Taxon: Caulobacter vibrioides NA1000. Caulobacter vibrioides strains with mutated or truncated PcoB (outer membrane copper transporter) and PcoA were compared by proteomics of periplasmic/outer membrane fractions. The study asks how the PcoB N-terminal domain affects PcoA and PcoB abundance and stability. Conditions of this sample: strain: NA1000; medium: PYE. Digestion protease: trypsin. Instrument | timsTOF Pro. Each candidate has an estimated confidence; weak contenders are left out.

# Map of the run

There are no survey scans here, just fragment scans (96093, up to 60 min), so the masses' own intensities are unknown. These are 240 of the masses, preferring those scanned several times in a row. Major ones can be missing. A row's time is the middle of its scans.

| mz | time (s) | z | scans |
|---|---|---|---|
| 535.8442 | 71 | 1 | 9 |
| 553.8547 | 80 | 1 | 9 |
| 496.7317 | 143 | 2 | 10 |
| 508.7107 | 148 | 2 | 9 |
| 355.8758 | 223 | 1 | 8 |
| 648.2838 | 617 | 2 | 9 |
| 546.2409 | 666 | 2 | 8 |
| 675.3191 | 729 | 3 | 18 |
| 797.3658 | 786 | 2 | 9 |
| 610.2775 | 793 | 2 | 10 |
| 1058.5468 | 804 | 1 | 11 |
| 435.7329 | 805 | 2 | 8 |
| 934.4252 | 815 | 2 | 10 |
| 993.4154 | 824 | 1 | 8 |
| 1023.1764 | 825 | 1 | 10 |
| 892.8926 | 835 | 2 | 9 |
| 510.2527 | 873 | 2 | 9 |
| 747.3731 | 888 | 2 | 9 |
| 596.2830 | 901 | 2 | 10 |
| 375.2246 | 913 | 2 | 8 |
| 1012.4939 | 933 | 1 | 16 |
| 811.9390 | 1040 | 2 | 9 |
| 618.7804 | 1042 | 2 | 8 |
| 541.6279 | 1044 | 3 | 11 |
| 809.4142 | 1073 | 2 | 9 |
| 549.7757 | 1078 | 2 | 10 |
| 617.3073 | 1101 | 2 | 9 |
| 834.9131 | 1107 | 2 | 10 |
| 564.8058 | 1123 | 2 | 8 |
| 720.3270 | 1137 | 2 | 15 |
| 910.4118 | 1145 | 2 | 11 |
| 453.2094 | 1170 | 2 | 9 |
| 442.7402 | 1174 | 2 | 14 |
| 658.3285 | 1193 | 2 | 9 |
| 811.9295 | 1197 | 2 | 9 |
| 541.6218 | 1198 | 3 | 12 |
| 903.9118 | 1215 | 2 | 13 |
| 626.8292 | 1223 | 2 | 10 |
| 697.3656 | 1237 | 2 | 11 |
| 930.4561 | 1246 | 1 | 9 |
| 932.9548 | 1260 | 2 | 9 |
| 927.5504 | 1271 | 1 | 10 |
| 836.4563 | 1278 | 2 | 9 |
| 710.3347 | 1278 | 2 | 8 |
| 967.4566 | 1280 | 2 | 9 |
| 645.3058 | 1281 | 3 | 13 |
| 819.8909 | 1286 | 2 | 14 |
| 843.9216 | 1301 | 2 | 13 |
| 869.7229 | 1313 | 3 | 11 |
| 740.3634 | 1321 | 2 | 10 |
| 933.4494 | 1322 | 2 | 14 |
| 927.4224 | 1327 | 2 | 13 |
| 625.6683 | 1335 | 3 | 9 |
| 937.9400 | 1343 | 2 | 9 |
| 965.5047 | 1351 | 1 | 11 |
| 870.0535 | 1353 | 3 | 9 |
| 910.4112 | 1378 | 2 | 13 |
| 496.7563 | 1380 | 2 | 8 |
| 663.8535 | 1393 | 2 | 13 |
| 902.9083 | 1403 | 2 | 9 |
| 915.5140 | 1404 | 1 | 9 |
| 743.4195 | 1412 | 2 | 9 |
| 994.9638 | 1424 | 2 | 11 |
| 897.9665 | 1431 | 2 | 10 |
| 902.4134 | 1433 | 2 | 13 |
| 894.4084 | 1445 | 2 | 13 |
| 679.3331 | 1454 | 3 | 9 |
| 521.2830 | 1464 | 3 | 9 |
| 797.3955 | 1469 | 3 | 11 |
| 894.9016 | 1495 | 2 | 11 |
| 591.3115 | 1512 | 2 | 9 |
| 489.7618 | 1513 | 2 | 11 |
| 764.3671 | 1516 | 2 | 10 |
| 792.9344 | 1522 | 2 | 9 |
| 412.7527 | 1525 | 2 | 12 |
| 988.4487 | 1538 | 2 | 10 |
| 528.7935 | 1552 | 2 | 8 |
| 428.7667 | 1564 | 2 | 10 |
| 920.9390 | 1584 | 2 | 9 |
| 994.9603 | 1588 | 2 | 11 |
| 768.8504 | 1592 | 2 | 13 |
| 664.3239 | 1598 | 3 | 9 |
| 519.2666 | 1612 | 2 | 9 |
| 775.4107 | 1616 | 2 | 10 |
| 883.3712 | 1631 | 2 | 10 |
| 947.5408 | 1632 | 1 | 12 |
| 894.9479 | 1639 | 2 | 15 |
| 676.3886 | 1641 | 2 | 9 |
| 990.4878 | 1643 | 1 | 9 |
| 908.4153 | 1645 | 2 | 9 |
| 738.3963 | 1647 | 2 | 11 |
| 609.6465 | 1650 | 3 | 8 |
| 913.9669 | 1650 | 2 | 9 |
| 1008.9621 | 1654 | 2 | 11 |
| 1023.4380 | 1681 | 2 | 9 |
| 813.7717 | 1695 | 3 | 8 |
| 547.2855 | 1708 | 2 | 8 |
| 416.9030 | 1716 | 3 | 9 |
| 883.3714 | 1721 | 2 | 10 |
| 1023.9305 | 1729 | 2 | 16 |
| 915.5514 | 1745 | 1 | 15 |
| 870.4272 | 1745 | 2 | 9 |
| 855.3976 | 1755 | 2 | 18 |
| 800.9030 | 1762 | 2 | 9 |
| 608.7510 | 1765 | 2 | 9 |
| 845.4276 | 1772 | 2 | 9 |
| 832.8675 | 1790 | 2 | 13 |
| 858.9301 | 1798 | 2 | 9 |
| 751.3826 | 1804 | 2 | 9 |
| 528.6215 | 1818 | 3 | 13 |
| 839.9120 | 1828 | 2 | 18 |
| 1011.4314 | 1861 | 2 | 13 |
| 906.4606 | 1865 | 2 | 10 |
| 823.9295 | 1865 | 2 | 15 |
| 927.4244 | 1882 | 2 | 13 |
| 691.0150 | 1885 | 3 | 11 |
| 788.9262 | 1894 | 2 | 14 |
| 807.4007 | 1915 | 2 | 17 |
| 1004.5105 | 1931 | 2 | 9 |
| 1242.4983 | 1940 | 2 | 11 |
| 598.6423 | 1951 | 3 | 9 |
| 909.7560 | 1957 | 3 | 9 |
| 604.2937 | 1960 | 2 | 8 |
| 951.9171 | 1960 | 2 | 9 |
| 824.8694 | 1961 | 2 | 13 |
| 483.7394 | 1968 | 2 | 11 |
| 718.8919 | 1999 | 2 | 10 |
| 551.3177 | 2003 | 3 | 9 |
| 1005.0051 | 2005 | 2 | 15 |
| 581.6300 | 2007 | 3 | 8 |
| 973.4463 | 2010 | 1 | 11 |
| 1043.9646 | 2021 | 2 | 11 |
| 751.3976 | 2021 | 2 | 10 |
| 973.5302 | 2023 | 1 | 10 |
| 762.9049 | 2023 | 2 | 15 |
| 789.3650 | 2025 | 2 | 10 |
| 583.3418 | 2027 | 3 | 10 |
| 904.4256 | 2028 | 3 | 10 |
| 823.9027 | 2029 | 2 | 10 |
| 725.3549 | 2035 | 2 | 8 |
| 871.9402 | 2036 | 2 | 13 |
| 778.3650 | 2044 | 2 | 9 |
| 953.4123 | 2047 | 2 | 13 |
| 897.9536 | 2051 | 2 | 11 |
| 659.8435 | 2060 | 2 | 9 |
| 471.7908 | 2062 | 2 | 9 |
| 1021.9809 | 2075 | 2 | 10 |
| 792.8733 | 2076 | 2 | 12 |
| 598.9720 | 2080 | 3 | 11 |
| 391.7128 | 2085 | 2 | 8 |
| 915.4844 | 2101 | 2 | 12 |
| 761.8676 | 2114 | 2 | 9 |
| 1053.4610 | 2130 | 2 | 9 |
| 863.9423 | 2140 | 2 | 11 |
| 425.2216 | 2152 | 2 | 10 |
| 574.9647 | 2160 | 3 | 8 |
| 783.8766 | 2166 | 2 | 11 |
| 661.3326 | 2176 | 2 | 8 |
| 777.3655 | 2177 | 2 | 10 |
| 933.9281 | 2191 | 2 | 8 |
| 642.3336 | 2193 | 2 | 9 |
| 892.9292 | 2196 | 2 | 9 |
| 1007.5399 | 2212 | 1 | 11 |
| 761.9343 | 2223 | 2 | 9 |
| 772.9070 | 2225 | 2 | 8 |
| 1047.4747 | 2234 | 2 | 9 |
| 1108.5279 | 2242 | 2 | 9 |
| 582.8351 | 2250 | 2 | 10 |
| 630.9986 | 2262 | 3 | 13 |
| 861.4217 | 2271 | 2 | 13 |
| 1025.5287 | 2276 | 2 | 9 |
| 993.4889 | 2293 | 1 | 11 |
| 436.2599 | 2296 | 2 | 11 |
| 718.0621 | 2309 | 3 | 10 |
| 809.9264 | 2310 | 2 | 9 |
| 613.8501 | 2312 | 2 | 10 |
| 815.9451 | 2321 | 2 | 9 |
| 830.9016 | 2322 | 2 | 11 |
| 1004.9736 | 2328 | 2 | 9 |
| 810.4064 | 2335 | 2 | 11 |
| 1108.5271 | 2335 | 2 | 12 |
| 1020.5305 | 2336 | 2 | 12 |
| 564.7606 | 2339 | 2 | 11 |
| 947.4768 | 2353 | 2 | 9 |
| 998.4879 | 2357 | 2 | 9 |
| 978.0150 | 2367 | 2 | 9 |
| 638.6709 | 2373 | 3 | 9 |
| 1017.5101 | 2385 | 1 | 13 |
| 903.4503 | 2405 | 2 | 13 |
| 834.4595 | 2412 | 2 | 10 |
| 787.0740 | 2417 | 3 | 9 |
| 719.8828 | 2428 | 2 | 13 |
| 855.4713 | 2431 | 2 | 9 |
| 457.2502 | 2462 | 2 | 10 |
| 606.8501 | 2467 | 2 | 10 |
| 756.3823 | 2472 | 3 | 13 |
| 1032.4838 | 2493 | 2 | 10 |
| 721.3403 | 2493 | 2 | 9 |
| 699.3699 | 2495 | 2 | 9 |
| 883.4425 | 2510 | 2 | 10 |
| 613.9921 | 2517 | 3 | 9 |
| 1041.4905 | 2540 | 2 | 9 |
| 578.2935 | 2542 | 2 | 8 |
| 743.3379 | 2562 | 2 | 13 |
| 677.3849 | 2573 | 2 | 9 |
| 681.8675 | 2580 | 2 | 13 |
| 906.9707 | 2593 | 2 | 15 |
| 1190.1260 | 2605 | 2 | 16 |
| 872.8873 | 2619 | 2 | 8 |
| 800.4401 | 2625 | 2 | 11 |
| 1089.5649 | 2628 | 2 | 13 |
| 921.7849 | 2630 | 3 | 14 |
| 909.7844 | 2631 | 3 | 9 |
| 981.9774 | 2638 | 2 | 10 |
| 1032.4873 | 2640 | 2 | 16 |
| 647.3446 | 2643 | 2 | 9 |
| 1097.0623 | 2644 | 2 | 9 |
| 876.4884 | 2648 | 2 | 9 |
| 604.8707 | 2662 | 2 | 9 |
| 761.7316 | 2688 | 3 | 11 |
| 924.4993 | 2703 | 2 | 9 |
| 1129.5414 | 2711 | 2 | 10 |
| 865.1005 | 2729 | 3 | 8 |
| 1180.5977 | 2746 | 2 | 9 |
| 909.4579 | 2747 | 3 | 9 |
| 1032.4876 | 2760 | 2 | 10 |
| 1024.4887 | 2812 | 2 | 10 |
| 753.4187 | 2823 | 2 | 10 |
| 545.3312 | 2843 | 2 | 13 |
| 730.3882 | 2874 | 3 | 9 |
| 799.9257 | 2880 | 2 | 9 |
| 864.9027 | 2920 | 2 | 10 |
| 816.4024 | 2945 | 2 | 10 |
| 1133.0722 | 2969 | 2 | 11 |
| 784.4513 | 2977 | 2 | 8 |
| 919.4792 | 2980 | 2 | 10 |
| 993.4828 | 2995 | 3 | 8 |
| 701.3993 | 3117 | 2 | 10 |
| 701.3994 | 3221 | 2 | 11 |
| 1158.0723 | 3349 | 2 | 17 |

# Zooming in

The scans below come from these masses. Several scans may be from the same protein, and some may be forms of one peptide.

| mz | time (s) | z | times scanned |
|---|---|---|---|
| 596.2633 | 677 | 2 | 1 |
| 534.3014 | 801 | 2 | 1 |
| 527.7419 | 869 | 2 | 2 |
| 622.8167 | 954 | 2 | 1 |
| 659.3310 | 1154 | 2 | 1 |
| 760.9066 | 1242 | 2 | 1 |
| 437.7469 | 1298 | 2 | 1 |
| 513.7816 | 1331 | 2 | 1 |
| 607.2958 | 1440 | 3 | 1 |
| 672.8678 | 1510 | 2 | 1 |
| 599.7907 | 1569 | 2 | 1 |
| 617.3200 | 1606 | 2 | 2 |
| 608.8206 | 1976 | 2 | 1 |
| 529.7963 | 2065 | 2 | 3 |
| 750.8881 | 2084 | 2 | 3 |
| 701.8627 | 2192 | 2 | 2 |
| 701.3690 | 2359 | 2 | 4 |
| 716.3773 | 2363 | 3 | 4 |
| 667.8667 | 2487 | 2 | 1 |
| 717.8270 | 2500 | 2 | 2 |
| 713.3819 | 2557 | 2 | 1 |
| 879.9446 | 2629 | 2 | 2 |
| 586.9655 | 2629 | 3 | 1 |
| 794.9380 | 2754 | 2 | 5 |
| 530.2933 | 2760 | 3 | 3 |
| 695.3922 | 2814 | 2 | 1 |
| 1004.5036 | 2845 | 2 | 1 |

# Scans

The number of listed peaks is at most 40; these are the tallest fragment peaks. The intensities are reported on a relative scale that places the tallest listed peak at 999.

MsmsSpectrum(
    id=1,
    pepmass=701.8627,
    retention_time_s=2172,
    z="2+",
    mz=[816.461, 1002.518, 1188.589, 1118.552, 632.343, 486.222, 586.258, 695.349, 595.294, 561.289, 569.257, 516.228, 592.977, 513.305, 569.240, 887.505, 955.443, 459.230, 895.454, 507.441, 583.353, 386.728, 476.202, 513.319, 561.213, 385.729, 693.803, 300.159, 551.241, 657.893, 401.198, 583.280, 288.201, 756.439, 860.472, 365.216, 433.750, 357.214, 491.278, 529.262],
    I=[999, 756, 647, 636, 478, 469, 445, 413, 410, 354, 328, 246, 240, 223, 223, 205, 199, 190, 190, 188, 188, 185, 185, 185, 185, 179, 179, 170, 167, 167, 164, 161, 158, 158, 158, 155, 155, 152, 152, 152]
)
Interpretation: TLADN[Deamidated]AIAAASDLR [0.99]
Source protein: DUF2170 domain-containing protein (CCNA_02448, A0A0H3C934)
Peak labels: y2 288.201; b4 401.198; b5 516.228; y5 561.289; b6-18 569.257; y6 632.343; y8 816.461; y9 887.505; b10-18 895.454; y10 1002.518; y12 1188.589

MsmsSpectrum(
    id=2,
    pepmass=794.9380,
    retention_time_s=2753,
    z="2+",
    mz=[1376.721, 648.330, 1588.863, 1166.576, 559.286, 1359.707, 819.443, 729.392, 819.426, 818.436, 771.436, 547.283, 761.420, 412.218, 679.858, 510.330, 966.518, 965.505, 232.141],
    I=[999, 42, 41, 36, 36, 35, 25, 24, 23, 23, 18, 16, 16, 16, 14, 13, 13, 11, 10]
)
Interpretation: IVPLSNFGITTVDGR [0.99]
Source protein: DUF2170 domain-containing protein (CCNA_02448, A0A0H3C934)
Peak labels: y2 232.141; internal PLSN 412.218; b5 510.330; y5 547.283; internal PLSNF 559.286; y6 648.330; y13-18^2 679.858; y14-18^2 729.392; y7 761.420; b7 771.436; y8 818.436; y9 965.505; y11 1166.576; y13-17 1359.707; y13 1376.721; prec 1588.863

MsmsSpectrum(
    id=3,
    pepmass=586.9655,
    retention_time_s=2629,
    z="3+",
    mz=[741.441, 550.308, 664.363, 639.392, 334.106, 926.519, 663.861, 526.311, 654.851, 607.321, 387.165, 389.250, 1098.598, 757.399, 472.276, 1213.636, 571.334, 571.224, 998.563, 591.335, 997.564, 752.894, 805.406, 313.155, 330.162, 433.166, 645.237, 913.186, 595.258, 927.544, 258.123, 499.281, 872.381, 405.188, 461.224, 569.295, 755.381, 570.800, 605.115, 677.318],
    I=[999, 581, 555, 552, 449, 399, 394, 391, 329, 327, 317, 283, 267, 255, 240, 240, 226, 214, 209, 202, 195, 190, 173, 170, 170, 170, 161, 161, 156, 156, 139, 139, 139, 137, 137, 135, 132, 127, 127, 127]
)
Interpretation: MDSVIDTAWTIHTLR [0.99]
Source protein: DUF2170 domain-containing protein (CCNA_02448, A0A0H3C934)
Peak labels: b3 334.106; y3 389.250; y8^2 499.281; y4 526.311; y10^2 607.321; y5 639.392; y11-18^2 654.851; y11^2 663.861; y11^2 M+1 664.363; y7 926.519; y8 997.564; y8 M+1 998.563; y9 1098.598; y10 1213.636

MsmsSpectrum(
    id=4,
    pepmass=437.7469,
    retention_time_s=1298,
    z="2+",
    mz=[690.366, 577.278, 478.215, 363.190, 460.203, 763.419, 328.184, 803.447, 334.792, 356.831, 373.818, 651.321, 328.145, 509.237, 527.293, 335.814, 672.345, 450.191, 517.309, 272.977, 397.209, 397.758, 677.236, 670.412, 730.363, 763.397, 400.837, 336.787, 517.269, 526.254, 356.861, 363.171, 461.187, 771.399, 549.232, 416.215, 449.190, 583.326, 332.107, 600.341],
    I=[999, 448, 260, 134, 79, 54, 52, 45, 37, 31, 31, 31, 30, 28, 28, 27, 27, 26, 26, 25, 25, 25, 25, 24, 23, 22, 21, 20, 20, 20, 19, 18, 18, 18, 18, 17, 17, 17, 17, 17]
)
Interpretation: ALLVDSEK [0.99]
Source protein: DUF2336 domain-containing protein (CCNA_00997, A0A0H3C584)
Peak labels: internal LVD 328.184; internal DSE 332.107; y3 363.190; y4-18 460.203; y4-17 461.187; y4 478.215; y5 577.278; y6-18 672.345; y6 690.366; y7 803.447

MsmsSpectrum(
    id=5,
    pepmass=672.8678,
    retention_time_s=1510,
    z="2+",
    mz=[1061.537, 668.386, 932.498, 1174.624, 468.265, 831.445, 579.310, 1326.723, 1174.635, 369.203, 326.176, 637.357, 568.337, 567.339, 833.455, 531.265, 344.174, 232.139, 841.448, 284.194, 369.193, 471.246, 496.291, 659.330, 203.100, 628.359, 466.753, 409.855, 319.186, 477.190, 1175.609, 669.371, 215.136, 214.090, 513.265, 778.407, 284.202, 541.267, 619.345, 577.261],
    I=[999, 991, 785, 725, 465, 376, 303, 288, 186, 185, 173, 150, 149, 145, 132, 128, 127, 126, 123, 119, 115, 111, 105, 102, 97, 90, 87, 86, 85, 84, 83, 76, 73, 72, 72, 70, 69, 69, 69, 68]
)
Interpretation: AVIETYTVVHGR [0.99]
Source protein: Acetyl-coenzyme A synthetase (CCNA_02045, A0A0H3C820)
Peak labels: y2 232.139; b3 284.194; y3 369.203; y8^2 466.753; y4 468.265; y9^2 531.265; y5 567.339; y10-17^2 579.310; y11^2 637.357; b6-18 659.330; y6 668.386; b7 778.407; y7 831.445; y8 932.498; y9 1061.537; y10 1174.624

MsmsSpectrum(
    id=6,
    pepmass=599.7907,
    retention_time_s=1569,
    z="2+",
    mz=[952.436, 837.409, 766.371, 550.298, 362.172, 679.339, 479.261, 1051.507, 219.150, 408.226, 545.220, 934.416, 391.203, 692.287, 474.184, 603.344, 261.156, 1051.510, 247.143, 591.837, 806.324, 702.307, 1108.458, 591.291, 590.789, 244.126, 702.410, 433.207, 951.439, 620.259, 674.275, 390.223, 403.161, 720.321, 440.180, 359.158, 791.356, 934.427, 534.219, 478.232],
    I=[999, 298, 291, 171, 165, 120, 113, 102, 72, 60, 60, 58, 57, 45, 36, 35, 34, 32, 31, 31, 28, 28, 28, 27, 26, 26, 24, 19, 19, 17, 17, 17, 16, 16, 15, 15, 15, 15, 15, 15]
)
Interpretation: FVDASEAAFNK [0.99]
Source protein: Beta-lactamase, type II (CCNA_02223, A0A0H3C8I8)
Peak labels: a2 219.150; y2-17 244.126; b2 247.143; y2 261.156; internal ASEA 359.158; b3 362.172; y3-17 391.203; y3 408.226; b4 433.207; y4 479.261; y5 550.298; prec-18^2 590.789; prec-18^2 M+1 591.291; y6 679.339; b7-18 702.307; b7 720.321; y7 766.371; b8 791.356; y8 837.409; y9-18 934.427; y9 952.436; y10 1051.507

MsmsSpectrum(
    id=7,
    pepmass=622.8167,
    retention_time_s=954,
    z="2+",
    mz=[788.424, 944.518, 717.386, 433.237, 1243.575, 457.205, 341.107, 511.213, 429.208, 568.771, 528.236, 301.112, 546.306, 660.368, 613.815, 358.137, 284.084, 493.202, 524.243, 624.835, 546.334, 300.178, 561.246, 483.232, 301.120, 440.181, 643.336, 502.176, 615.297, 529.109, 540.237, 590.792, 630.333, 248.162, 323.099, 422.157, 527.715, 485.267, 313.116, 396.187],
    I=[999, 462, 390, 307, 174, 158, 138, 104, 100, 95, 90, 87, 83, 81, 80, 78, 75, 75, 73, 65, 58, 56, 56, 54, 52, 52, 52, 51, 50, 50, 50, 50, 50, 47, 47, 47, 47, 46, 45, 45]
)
Interpretation: QNDVGAQVASQK [0.55]; alternatively QNDVAGQVASQK [0.25]
These differ by one swap of neighbours.
Source protein: Flagellin (B7Z12_18440, A0A258CUY9), if the peptide is right
Peak labels for the leading candidate: b3-17 341.107; b3 358.137; a4 429.208; y4 433.237; b4-17 440.181; b4 457.205; prec-18^2 613.815; y6-17 643.336; y6 660.368; y8 788.424

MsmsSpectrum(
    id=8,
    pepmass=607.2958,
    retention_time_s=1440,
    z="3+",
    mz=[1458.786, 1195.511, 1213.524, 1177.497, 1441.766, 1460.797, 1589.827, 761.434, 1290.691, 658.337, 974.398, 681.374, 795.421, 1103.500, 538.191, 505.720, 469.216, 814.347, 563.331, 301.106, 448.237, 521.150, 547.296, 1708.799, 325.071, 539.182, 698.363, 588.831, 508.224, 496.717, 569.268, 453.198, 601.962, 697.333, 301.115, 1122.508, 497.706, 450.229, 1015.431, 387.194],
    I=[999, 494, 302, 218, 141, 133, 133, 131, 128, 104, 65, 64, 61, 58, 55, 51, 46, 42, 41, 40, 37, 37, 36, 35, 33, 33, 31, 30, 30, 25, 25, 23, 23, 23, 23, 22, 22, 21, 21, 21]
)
Interpretation: DDMPANWTKPTKPYR [0.99]
Source protein: Beta-lactamase, type II (CCNA_02223, A0A0H3C8I8)
Peak labels: y4 563.331; y9^2 588.831; y11^2 681.374; internal PANWTK 698.363; y6 761.434; y13^2 795.421; y10 1290.691; y12-17 1441.766; y12 1458.786; y13 1589.827

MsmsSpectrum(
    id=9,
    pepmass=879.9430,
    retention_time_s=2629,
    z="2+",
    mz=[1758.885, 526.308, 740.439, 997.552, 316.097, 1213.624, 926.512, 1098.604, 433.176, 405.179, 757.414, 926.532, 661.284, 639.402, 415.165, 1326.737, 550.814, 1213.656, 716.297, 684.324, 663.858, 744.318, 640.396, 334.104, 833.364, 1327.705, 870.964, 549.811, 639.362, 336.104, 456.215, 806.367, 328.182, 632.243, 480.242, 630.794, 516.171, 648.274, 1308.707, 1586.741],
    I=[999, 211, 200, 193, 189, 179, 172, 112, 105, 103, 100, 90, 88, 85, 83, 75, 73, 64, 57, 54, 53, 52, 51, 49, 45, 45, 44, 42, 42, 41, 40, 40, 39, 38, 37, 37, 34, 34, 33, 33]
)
Same neutral mass as scan 3, at another charge and at about the same time. Shared peaks include that scan's b3, y4, y5, y7, y8, y9, y10 and y11^2.
Interpretation: MDSVIDTAWTIHTLR [0.99]
Source protein: DUF2170 domain-containing protein (CCNA_02448, A0A0H3C934)
Peak labels: b3-18 316.097; b3 334.104; a4 405.179; b4-18 415.165; b4 433.176; y4 526.308; y9^2 549.811; y5 639.402; b6 661.284; y11^2 663.858; y6 740.439; b7-18 744.318; b8 833.364; y7 926.512; y8 997.552; y9 1098.604; y10 1213.624; y11-18 1308.707; y11 1326.737; prec 1758.885

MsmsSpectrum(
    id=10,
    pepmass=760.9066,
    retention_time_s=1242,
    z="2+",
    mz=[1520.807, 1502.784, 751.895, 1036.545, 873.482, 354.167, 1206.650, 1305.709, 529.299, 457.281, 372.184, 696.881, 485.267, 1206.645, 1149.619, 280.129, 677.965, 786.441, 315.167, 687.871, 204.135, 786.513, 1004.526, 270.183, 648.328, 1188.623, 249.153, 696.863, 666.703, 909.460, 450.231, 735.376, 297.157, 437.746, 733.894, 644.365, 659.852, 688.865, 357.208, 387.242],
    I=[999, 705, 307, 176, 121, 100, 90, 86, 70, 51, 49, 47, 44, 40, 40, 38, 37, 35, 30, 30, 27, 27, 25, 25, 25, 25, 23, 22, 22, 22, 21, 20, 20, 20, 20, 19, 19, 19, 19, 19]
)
Interpretation: QSVGIYSTRPVEGK [0.99]
Source protein: Acetyl-coenzyme A synthetase (CCNA_02045, A0A0H3C820)
Peak labels: y2 204.135; internal VGI 270.183; b3-18 297.157; b3 315.167; b4 372.184; b5 485.267; y5 529.299; y12-18^2 644.365; b6 648.328; y13-18^2 687.871; y13^2 696.881; b7 735.376; prec-18^2 751.895; y7 786.441; y8 873.482; y9 1036.545; y10 1149.619; b11 1188.623; y11 1206.645; y12 1305.709; prec 1520.807

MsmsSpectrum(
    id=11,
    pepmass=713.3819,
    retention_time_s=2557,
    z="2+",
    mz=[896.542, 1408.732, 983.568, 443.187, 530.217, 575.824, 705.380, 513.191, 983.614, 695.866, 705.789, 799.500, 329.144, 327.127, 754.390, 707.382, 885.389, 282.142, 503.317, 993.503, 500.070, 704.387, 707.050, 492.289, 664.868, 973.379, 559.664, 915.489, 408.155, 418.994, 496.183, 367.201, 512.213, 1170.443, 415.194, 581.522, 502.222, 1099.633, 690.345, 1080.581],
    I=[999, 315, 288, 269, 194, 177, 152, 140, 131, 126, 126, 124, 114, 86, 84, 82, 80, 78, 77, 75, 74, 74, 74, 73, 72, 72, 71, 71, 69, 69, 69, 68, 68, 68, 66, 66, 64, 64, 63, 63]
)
Interpretation: GEAANSPSPLELLK [0.90]
Source protein: Acetyl-coenzyme A synthetase (CCNA_02045, A0A0H3C820)
Peak labels: internal PSP 282.142; b4 329.144; a5 415.194; b5 443.187; y9^2 492.289; a6 502.222; b6-18 512.213; b6-17 513.191; b6 530.217; y11-18^2 575.824; y8 896.542; y9 983.568; y10-17 1080.581

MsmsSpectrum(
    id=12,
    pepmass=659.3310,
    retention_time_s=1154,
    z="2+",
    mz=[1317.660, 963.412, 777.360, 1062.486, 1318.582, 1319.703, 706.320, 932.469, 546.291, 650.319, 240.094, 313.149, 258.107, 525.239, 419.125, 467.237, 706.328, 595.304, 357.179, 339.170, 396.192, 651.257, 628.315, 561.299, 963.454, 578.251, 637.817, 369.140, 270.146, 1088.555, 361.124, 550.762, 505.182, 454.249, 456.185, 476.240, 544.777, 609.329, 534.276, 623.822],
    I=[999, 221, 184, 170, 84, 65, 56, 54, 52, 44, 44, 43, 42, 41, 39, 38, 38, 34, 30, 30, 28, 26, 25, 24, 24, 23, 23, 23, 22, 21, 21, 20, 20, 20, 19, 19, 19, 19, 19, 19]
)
Interpretation: AGTGVH[Carbamidomethyl]ESFTVR [0.35]
Source protein: Large ribosomal subunit protein bL19 (rplS, P58167), if the peptide is right
Peak labels: y9^2 544.777; y10^2 595.304; y5 609.329; y11^2 623.822; prec-18^2 650.319; y7 932.469; y9 1088.555; prec 1317.660

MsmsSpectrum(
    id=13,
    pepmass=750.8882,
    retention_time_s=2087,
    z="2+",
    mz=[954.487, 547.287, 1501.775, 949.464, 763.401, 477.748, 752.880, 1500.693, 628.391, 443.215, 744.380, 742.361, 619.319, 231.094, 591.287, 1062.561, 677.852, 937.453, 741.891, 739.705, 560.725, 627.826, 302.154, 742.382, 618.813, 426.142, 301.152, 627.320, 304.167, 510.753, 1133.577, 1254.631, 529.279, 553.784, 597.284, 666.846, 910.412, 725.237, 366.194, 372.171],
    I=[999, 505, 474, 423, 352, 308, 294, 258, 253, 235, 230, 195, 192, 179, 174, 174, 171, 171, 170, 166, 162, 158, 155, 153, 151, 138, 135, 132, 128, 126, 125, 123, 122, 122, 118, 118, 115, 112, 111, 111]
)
Interpretation: FVAQTPDDPEILR [0.50]; alternatively FVAQTPDEPEVLR [0.10]
The fragments do not clearly separate these candidates.
Source protein: Acetyl-coenzyme A synthetase (CCNA_02045, A0A0H3C820), if the peptide is right
Peak labels for the leading candidate: internal AQT 301.152; y8^2 477.748; b5-18 529.279; b5 547.287; y11-18^2 618.813; y11-18^2 M+1 619.319; b6-17 627.320; y11^2 627.826; y8 954.487; y11 1254.631

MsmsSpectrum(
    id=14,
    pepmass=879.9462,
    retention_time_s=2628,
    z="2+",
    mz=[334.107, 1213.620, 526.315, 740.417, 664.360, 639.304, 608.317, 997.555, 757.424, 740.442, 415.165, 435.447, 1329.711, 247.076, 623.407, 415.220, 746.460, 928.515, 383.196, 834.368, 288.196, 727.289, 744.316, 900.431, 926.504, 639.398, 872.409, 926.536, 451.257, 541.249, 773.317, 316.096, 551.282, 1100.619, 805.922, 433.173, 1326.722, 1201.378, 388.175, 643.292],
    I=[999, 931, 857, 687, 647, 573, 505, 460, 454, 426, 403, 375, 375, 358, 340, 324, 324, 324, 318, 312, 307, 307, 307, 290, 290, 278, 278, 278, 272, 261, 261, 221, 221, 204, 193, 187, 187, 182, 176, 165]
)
Same neutral mass as scan 3, in a different charge state and at about the same time. The peaks in common include scan 3's b3, y4, y5, y7, y8 and y10.
Interpretation: MDSVIDTAWTIHTLR [0.99]
Source protein: DUF2170 domain-containing protein (CCNA_02448, A0A0H3C934)
Peak labels: b2 247.076; b3-18 316.096; b3 334.107; b4-18 415.165; internal DSVI 415.220; b4 433.173; y4 526.315; y5 639.398; y6 740.442; b7-18 744.316; y14-17^2 805.922; y7 926.536; y8 997.555; y10 1213.620; y11 1326.722

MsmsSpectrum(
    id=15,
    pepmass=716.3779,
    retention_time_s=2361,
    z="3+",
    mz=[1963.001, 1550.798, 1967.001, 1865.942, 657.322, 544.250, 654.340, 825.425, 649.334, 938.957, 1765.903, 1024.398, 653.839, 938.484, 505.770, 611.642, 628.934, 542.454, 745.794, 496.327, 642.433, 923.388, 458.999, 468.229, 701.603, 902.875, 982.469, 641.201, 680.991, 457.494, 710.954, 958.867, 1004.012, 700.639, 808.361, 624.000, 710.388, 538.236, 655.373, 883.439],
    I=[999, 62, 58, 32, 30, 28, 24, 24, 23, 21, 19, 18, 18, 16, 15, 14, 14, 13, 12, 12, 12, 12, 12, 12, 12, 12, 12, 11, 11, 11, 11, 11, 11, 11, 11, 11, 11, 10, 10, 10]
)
Interpretation: AIPTDVMLPAHEEQGNLLAK [0.90]
Source protein: Beta-lactamase, type II (CCNA_02223, A0A0H3C8I8)
Peak labels: y12^2 653.839; y12^2 M+1 654.340; internal PTDVML 657.322; y13^2 710.388; y15^2 825.425; b9 938.484; y14 1550.798; y17 1865.942; y18 1963.001

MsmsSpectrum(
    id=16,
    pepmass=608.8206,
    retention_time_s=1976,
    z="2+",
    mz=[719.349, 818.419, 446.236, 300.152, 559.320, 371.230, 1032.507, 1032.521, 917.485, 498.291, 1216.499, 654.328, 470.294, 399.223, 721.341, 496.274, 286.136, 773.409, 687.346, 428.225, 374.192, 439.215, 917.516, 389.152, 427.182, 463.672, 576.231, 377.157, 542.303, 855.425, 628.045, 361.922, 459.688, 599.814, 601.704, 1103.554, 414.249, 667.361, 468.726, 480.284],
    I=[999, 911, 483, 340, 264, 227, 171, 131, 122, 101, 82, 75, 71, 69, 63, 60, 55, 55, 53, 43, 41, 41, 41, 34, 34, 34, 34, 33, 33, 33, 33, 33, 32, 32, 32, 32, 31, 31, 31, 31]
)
Interpretation: LADVVC[Carbamidomethyl]LPSSR [0.99]
Source protein: DUF2336 domain-containing protein (CCNA_00997, A0A0H3C584)
Peak labels: b3 300.152; a4 371.230; b4 399.223; y4-18 428.225; y4 446.236; a5 470.294; b5-18 480.284; b5 498.291; y5 559.320; prec-18^2 599.814; y6 719.349; y7 818.419; y8 917.485; y9 1032.521; y10 1103.554

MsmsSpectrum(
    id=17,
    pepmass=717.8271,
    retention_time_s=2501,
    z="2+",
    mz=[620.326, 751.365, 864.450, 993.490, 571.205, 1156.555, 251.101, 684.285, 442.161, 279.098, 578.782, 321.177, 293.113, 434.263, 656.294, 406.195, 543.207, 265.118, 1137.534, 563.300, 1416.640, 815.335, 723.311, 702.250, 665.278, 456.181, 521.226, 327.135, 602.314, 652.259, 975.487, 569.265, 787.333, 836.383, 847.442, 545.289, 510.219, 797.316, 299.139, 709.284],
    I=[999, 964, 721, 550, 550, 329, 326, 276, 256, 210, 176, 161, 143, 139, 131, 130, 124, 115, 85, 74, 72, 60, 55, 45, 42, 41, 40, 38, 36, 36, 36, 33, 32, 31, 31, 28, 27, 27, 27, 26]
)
Interpretation: DYYELMGEISSK [0.99]
Source protein: DUF2170 domain-containing protein (CCNA_02448, A0A0H3C934)
Peak labels: a2 251.101; internal YE-28 265.118; b2 279.098; internal YE 293.113; internal YY-28 299.139; y3 321.177; internal YY 327.135; internal YEL 406.195; y4 434.263; b3 442.161; a4 543.207; y5-18 545.289; y5 563.300; internal YYEL 569.265; b4 571.205; y10^2 578.782; y6-18 602.314; y6 620.326; a5 656.294; b5 684.285; y7 751.365; a6 787.333; b6-18 797.316; b6 815.335; y8 864.450; y9-18 975.487; y9 993.490; y10 1156.555

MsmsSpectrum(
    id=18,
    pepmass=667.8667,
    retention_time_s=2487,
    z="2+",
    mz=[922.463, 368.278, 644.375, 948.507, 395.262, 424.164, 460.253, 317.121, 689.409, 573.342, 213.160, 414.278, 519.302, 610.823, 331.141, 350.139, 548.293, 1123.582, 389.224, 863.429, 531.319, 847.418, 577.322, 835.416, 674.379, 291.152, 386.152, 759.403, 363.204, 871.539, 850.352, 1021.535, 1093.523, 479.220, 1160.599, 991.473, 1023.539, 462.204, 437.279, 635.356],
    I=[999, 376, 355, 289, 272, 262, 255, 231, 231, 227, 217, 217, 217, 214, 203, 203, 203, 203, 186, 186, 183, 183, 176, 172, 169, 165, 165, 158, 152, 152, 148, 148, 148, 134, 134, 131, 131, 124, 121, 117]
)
Interpretation: VLTVYDAIAVDR [0.99]
Source protein: DUF2336 domain-containing protein (CCNA_00997, A0A0H3C584)
Peak labels: b2 213.160; internal YDA 350.139; b4-18 395.262; y4 460.253; y5 573.342; y6 644.375; y7 759.403; y8 922.463; y9 1021.535

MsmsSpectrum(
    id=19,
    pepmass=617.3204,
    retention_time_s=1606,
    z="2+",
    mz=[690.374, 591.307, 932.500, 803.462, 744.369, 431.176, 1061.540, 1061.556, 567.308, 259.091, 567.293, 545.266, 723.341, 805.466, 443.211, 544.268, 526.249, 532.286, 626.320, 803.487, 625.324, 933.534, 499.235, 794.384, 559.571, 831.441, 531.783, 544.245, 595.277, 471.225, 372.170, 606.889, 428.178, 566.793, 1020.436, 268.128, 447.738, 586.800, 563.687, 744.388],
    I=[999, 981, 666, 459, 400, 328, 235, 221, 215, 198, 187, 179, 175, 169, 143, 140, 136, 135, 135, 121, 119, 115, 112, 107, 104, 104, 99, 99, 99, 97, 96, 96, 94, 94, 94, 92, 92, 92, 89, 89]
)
Interpretation: TAEELVTVTDR [0.99]
Source protein: Acetyl-coenzyme A synthetase (CCNA_02045, A0A0H3C820)
Peak labels: internal EE 259.091; b4 431.176; internal AEEL 443.211; b5-18 526.249; y10^2 566.793; y5 591.307; y6 690.374; b7 744.369; y7 803.462; y8 932.500; y9 1061.540

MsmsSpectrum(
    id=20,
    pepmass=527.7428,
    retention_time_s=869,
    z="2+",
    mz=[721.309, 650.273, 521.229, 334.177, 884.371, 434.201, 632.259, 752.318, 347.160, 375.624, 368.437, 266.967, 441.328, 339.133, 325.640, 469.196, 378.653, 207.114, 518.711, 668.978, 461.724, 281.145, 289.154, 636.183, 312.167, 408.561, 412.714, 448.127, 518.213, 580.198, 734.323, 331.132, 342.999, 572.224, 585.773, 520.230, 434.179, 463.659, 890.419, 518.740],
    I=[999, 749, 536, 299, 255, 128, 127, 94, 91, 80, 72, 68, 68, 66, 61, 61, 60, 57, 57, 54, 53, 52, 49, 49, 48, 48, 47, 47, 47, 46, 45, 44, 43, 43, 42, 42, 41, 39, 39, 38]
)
Interpretation: none found

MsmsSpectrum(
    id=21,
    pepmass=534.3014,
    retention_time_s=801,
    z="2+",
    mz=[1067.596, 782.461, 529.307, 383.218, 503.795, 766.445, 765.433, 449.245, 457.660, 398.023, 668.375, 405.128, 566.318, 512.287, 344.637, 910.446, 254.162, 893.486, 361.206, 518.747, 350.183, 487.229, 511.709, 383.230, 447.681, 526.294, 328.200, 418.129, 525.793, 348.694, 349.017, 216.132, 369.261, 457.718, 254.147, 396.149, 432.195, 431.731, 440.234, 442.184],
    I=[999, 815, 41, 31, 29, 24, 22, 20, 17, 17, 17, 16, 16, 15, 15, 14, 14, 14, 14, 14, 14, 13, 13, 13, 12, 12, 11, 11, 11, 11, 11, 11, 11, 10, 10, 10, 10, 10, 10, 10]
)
Interpretation: IGDPRPGVTR [0.90]
Source protein: Acetyl-coenzyme A synthetase (CCNA_02045, A0A0H3C820)
Peak labels: internal PR 254.162; y7-17^2 383.218; y8^2 449.245; y5-17 512.287; prec-17^2 525.793; prec-17^2 M+1 526.294; y5 529.307; y6-17 668.375; y7-17 765.433; y7 782.461; b9 893.486; prec 1067.596

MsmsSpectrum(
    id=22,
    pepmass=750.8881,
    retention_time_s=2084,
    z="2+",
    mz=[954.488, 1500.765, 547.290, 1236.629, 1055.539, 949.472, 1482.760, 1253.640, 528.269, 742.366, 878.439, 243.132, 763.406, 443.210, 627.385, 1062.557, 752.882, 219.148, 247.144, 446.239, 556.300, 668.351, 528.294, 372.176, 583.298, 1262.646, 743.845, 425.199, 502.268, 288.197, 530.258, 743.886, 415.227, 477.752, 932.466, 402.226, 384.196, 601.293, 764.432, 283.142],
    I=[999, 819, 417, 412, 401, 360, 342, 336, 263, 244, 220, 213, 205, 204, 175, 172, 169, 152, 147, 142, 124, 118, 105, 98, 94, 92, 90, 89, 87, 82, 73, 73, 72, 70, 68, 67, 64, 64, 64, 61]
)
Interpretation: FVAQTPDDPEILR [0.90]
Source protein: Acetyl-coenzyme A synthetase (CCNA_02045, A0A0H3C820)
Peak labels: a2 219.148; internal EI 243.132; b2 247.144; b4 446.239; y8^2 477.752; y9^2 528.269; b5-17 530.258; b5 547.290; y10-18^2 583.298; y5 627.385; y12-18^2 668.351; prec-17^2 742.366; y8 954.488; y9 1055.539; y11-18 1236.629; prec 1500.765

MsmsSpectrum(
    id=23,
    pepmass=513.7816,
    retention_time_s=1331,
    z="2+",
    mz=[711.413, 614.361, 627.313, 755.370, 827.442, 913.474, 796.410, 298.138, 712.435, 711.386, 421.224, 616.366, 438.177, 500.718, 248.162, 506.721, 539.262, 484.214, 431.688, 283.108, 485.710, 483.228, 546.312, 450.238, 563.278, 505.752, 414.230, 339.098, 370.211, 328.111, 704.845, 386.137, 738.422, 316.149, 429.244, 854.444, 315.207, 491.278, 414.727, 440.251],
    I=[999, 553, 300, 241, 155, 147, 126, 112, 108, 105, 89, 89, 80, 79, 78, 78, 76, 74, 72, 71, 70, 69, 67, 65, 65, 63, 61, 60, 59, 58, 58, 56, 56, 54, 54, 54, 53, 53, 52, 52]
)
Interpretation: LSDPPASLAR [0.90]
Source protein: Acetyl-coenzyme A synthetase (CCNA_02045, A0A0H3C820)
Peak labels: b3-18 298.138; b3 316.149; y4-17 429.244; internal PASLA 440.251; b6-18 563.278; y6 614.361; y7 711.413; y9 913.474

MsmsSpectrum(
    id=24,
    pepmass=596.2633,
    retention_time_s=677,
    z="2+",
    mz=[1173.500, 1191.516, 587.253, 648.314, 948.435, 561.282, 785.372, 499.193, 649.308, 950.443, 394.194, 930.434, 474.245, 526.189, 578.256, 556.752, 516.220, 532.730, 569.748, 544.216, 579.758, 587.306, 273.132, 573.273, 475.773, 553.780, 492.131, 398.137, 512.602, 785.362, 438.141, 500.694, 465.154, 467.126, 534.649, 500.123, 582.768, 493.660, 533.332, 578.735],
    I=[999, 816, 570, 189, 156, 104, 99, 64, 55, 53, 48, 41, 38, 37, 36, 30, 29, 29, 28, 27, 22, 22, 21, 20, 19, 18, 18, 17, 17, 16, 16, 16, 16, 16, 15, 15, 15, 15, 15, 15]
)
Interpretation: QDYHSSPAMR [0.99]
Source protein: Acetyl-coenzyme A synthetase (CCNA_02045, A0A0H3C820)
Peak labels: y4 474.245; b9-17^2 500.694; a4 516.220; b4 544.216; y5 561.282; prec-18^2 587.253; y6 648.314; y7 785.372; y8-18 930.434; y8 948.435; prec 1191.516

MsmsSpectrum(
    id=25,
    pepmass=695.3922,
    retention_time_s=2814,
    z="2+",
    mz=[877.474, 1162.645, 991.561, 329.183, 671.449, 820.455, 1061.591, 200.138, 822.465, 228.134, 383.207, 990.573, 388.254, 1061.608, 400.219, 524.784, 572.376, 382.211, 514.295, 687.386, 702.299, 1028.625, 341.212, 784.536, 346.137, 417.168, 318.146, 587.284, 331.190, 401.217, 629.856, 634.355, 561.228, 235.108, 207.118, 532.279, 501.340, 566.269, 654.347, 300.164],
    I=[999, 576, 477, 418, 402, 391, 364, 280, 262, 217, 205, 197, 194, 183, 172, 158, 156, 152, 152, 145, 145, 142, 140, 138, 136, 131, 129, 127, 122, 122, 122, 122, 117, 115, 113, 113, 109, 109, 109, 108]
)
Interpretation: NITALGFQLADVK [0.90]
Source protein: Beta-lactamase, type II (CCNA_02223, A0A0H3C8I8)
Peak labels: a2 200.138; b2 228.134; b3 329.183; b4-18 382.211; b4 400.219; y12-17^2 629.856; y7 820.455; y8 877.474; y9 990.573; y10 1061.591; y11 1162.645

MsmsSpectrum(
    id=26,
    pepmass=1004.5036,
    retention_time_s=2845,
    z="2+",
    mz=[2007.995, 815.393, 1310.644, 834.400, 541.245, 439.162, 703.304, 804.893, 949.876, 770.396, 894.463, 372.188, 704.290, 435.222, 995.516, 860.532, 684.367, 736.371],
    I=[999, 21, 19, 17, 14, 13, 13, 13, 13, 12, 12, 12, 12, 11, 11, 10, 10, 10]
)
Interpretation: TLADNAIAAASDLRDSFEK [0.60]
Source protein: DUF2170 domain-containing protein (CCNA_02448, A0A0H3C934), if the peptide is right
Peak labels: b8 770.396; y7 894.463; prec-18^2 995.516; prec 2007.995

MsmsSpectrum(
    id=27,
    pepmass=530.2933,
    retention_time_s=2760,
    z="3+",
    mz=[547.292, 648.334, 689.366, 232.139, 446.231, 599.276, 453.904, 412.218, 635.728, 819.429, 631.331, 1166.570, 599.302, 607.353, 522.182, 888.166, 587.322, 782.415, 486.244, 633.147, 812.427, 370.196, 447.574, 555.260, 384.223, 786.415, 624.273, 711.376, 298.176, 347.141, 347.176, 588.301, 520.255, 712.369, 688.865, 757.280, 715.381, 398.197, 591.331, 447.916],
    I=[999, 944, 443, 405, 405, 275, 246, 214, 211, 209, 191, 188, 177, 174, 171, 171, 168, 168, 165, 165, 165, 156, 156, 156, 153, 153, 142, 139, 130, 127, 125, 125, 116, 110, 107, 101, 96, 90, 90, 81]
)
The same neutral mass as scan 2, in a different charge state and at about the same time. Recurring here: that scan's y2, y5, y6 and y11.
Interpretation: IVPLSNFGITTVDGR [0.90]
Source protein: DUF2170 domain-containing protein (CCNA_02448, A0A0H3C934)
Peak labels: y2 232.139; internal PLS 298.176; internal PLSN 412.218; y4 446.231; y5 547.292; b6-17 607.353; y12-18^2 631.331; y6 648.334; y13^2 688.865; y11 1166.570

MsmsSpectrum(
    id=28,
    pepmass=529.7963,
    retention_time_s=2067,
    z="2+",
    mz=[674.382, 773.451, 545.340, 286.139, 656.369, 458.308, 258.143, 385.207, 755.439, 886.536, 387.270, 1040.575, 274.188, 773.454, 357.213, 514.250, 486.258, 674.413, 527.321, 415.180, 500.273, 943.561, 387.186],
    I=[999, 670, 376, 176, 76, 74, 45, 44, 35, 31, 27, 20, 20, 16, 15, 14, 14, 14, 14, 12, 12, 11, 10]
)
Interpretation: DGLVESALVR [0.99]
Source protein: DUF2170 domain-containing protein (CCNA_02448, A0A0H3C934)
Peak labels: a3 258.143; y2 274.188; b3 286.139; a4 357.213; b4 385.207; internal VESA 387.186; y3 387.270; y4 458.308; a5 486.258; b5 514.250; y5 545.340; y6-18 656.369; y6 674.382; y7-18 755.439; y7 773.451; y8 886.536; y9 943.561

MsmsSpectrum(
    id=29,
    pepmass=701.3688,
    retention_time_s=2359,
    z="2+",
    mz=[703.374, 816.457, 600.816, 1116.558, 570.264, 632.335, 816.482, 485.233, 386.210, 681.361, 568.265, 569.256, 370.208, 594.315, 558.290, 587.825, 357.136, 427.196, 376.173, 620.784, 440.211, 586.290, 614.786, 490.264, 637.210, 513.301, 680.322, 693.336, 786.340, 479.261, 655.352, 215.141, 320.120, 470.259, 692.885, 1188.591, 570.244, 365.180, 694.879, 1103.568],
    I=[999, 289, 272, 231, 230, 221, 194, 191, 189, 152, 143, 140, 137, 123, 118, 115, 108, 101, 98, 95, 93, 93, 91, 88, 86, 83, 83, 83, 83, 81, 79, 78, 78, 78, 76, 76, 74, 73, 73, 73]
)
Interpretation: TLADNAIAAASDLR [0.90]
Source protein: DUF2170 domain-containing protein (CCNA_02448, A0A0H3C934)
Peak labels: b2 215.141; internal NAIA 370.208; y3-17 386.210; y4 490.264; a6 558.290; b6-18 568.265; b6-17 569.256; b6 586.290; y12^2 594.315; y6 632.335; b7-18 681.361; y7 703.374; y8 816.457; y11 1116.558

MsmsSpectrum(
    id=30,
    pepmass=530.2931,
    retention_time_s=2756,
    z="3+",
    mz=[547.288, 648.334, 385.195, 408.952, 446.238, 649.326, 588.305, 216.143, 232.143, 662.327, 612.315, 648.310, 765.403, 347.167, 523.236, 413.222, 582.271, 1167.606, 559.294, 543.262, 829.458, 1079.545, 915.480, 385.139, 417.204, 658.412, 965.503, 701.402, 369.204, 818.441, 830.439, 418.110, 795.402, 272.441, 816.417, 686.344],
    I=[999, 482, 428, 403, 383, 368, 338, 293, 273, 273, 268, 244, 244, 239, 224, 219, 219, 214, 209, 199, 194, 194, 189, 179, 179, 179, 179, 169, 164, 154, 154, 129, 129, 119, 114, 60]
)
The same precursor as scan 27 and at about the same time. Recurring here: scan 27's y2, y4, y5 and y6.
Interpretation: IVPLSNFGITTVDGR [0.99]
Source protein: DUF2170 domain-containing protein (CCNA_02448, A0A0H3C934)
Peak labels: y2 232.143; y3 347.167; y4 446.238; y5 547.288; internal PLSNF 559.294; y6 648.334; y8 818.441; y9 965.503; y10 1079.545

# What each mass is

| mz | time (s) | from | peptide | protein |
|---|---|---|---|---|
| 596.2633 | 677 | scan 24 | QDYHSSPAMR | Acetyl-coenzyme A synthetase (A0A0H3C820) |
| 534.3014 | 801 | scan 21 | IGDPRPGVTR | Acetyl-coenzyme A synthetase (A0A0H3C820) |
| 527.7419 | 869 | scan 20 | unknown | - |
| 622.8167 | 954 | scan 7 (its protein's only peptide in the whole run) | QNDVGAQVASQK (uncertain) | Flagellin (A0A258CUY9), if the peptide is right (rests on one peptide) |
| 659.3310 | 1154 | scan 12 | AGTGVH[Carbamidomethyl]ESFTVR (only a guess) | rplS, if the peptide is right |
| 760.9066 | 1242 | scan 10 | QSVGIYSTRPVEGK | Acetyl-coenzyme A synthetase (A0A0H3C820) |
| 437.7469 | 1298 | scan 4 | ALLVDSEK | DUF2336 domain-containing protein (A0A0H3C584) |
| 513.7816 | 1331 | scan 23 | LSDPPASLAR | Acetyl-coenzyme A synthetase (A0A0H3C820) |
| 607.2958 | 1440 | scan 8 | DDMPANWTKPTKPYR | Beta-lactamase, type II (A0A0H3C8I8) |
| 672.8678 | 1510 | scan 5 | AVIETYTVVHGR | Acetyl-coenzyme A synthetase (A0A0H3C820) |
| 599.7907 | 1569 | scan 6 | FVDASEAAFNK | Beta-lactamase, type II (A0A0H3C8I8) |
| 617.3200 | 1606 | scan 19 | TAEELVTVTDR | Acetyl-coenzyme A synthetase (A0A0H3C820) |
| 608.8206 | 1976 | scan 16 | LADVVC[Carbamidomethyl]LPSSR | DUF2336 domain-containing protein (A0A0H3C584) |
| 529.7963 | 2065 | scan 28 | DGLVESALVR | DUF2170 domain-containing protein (A0A0H3C934) |
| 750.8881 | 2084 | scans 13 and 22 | FVAQTPDDPEILR | Acetyl-coenzyme A synthetase (A0A0H3C820) |
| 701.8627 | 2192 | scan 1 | TLADN[Deamidated]AIAAASDLR | DUF2170 domain-containing protein (A0A0H3C934) |
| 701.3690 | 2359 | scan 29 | TLADNAIAAASDLR | DUF2170 domain-containing protein (A0A0H3C934) |
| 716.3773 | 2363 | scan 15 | AIPTDVMLPAHEEQGNLLAK | Beta-lactamase, type II (A0A0H3C8I8) |
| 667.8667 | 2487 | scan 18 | VLTVYDAIAVDR | DUF2336 domain-containing protein (A0A0H3C584) |
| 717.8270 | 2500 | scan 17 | DYYELMGEISSK | DUF2170 domain-containing protein (A0A0H3C934) |
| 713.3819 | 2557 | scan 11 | GEAANSPSPLELLK | Acetyl-coenzyme A synthetase (A0A0H3C820) |
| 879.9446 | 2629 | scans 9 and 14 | MDSVIDTAWTIHTLR | DUF2170 domain-containing protein (A0A0H3C934) |
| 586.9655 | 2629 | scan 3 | MDSVIDTAWTIHTLR | DUF2170 domain-containing protein (A0A0H3C934) |
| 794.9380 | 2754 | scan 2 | IVPLSNFGITTVDGR | DUF2170 domain-containing protein (A0A0H3C934) |
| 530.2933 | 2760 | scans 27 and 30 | IVPLSNFGITTVDGR | DUF2170 domain-containing protein (A0A0H3C934) |
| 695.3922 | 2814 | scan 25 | NITALGFQLADVK | Beta-lactamase, type II (A0A0H3C8I8) |
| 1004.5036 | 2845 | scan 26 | TLADNAIAAASDLRDSFEK (uncertain) | DUF2170 domain-containing protein (A0A0H3C934), if the peptide is right |

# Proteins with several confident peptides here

- Scans 1, 2, 3, 9, 14, 17, 27, 28, 29 and 30: 5 peptides of DUF2170 domain-containing protein (CCNA_02448, A0A0H3C934). These scans cover residues 72-96, 161-187 and 199-212 of its 223 residues. Scan 26 may belong here too.
- Scans 4, 16 and 18: 3 peptides of DUF2336 domain-containing protein (CCNA_00997, A0A0H3C584). These scans cover residues 30-40, 96-103 and 344-355 of its 407 residues.
- Scans 5, 10, 11, 19, 21, 22, 23 and 24: 8 peptides of Acetyl-coenzyme A synthetase (CCNA_02045, A0A0H3C820). These scans cover residues 22-35, 79-88, 161-170, 230-240, 301-310, 405-418, 447-458 and 476-488 of its 516 residues. Scan 13 may belong here too.
- Scans 6, 8, 15 and 25: 4 peptides of Beta-lactamase, type II (CCNA_02223, A0A0H3C8I8). These scans cover residues 22-36, 78-90, 227-246 and 267-277 of its 289 residues.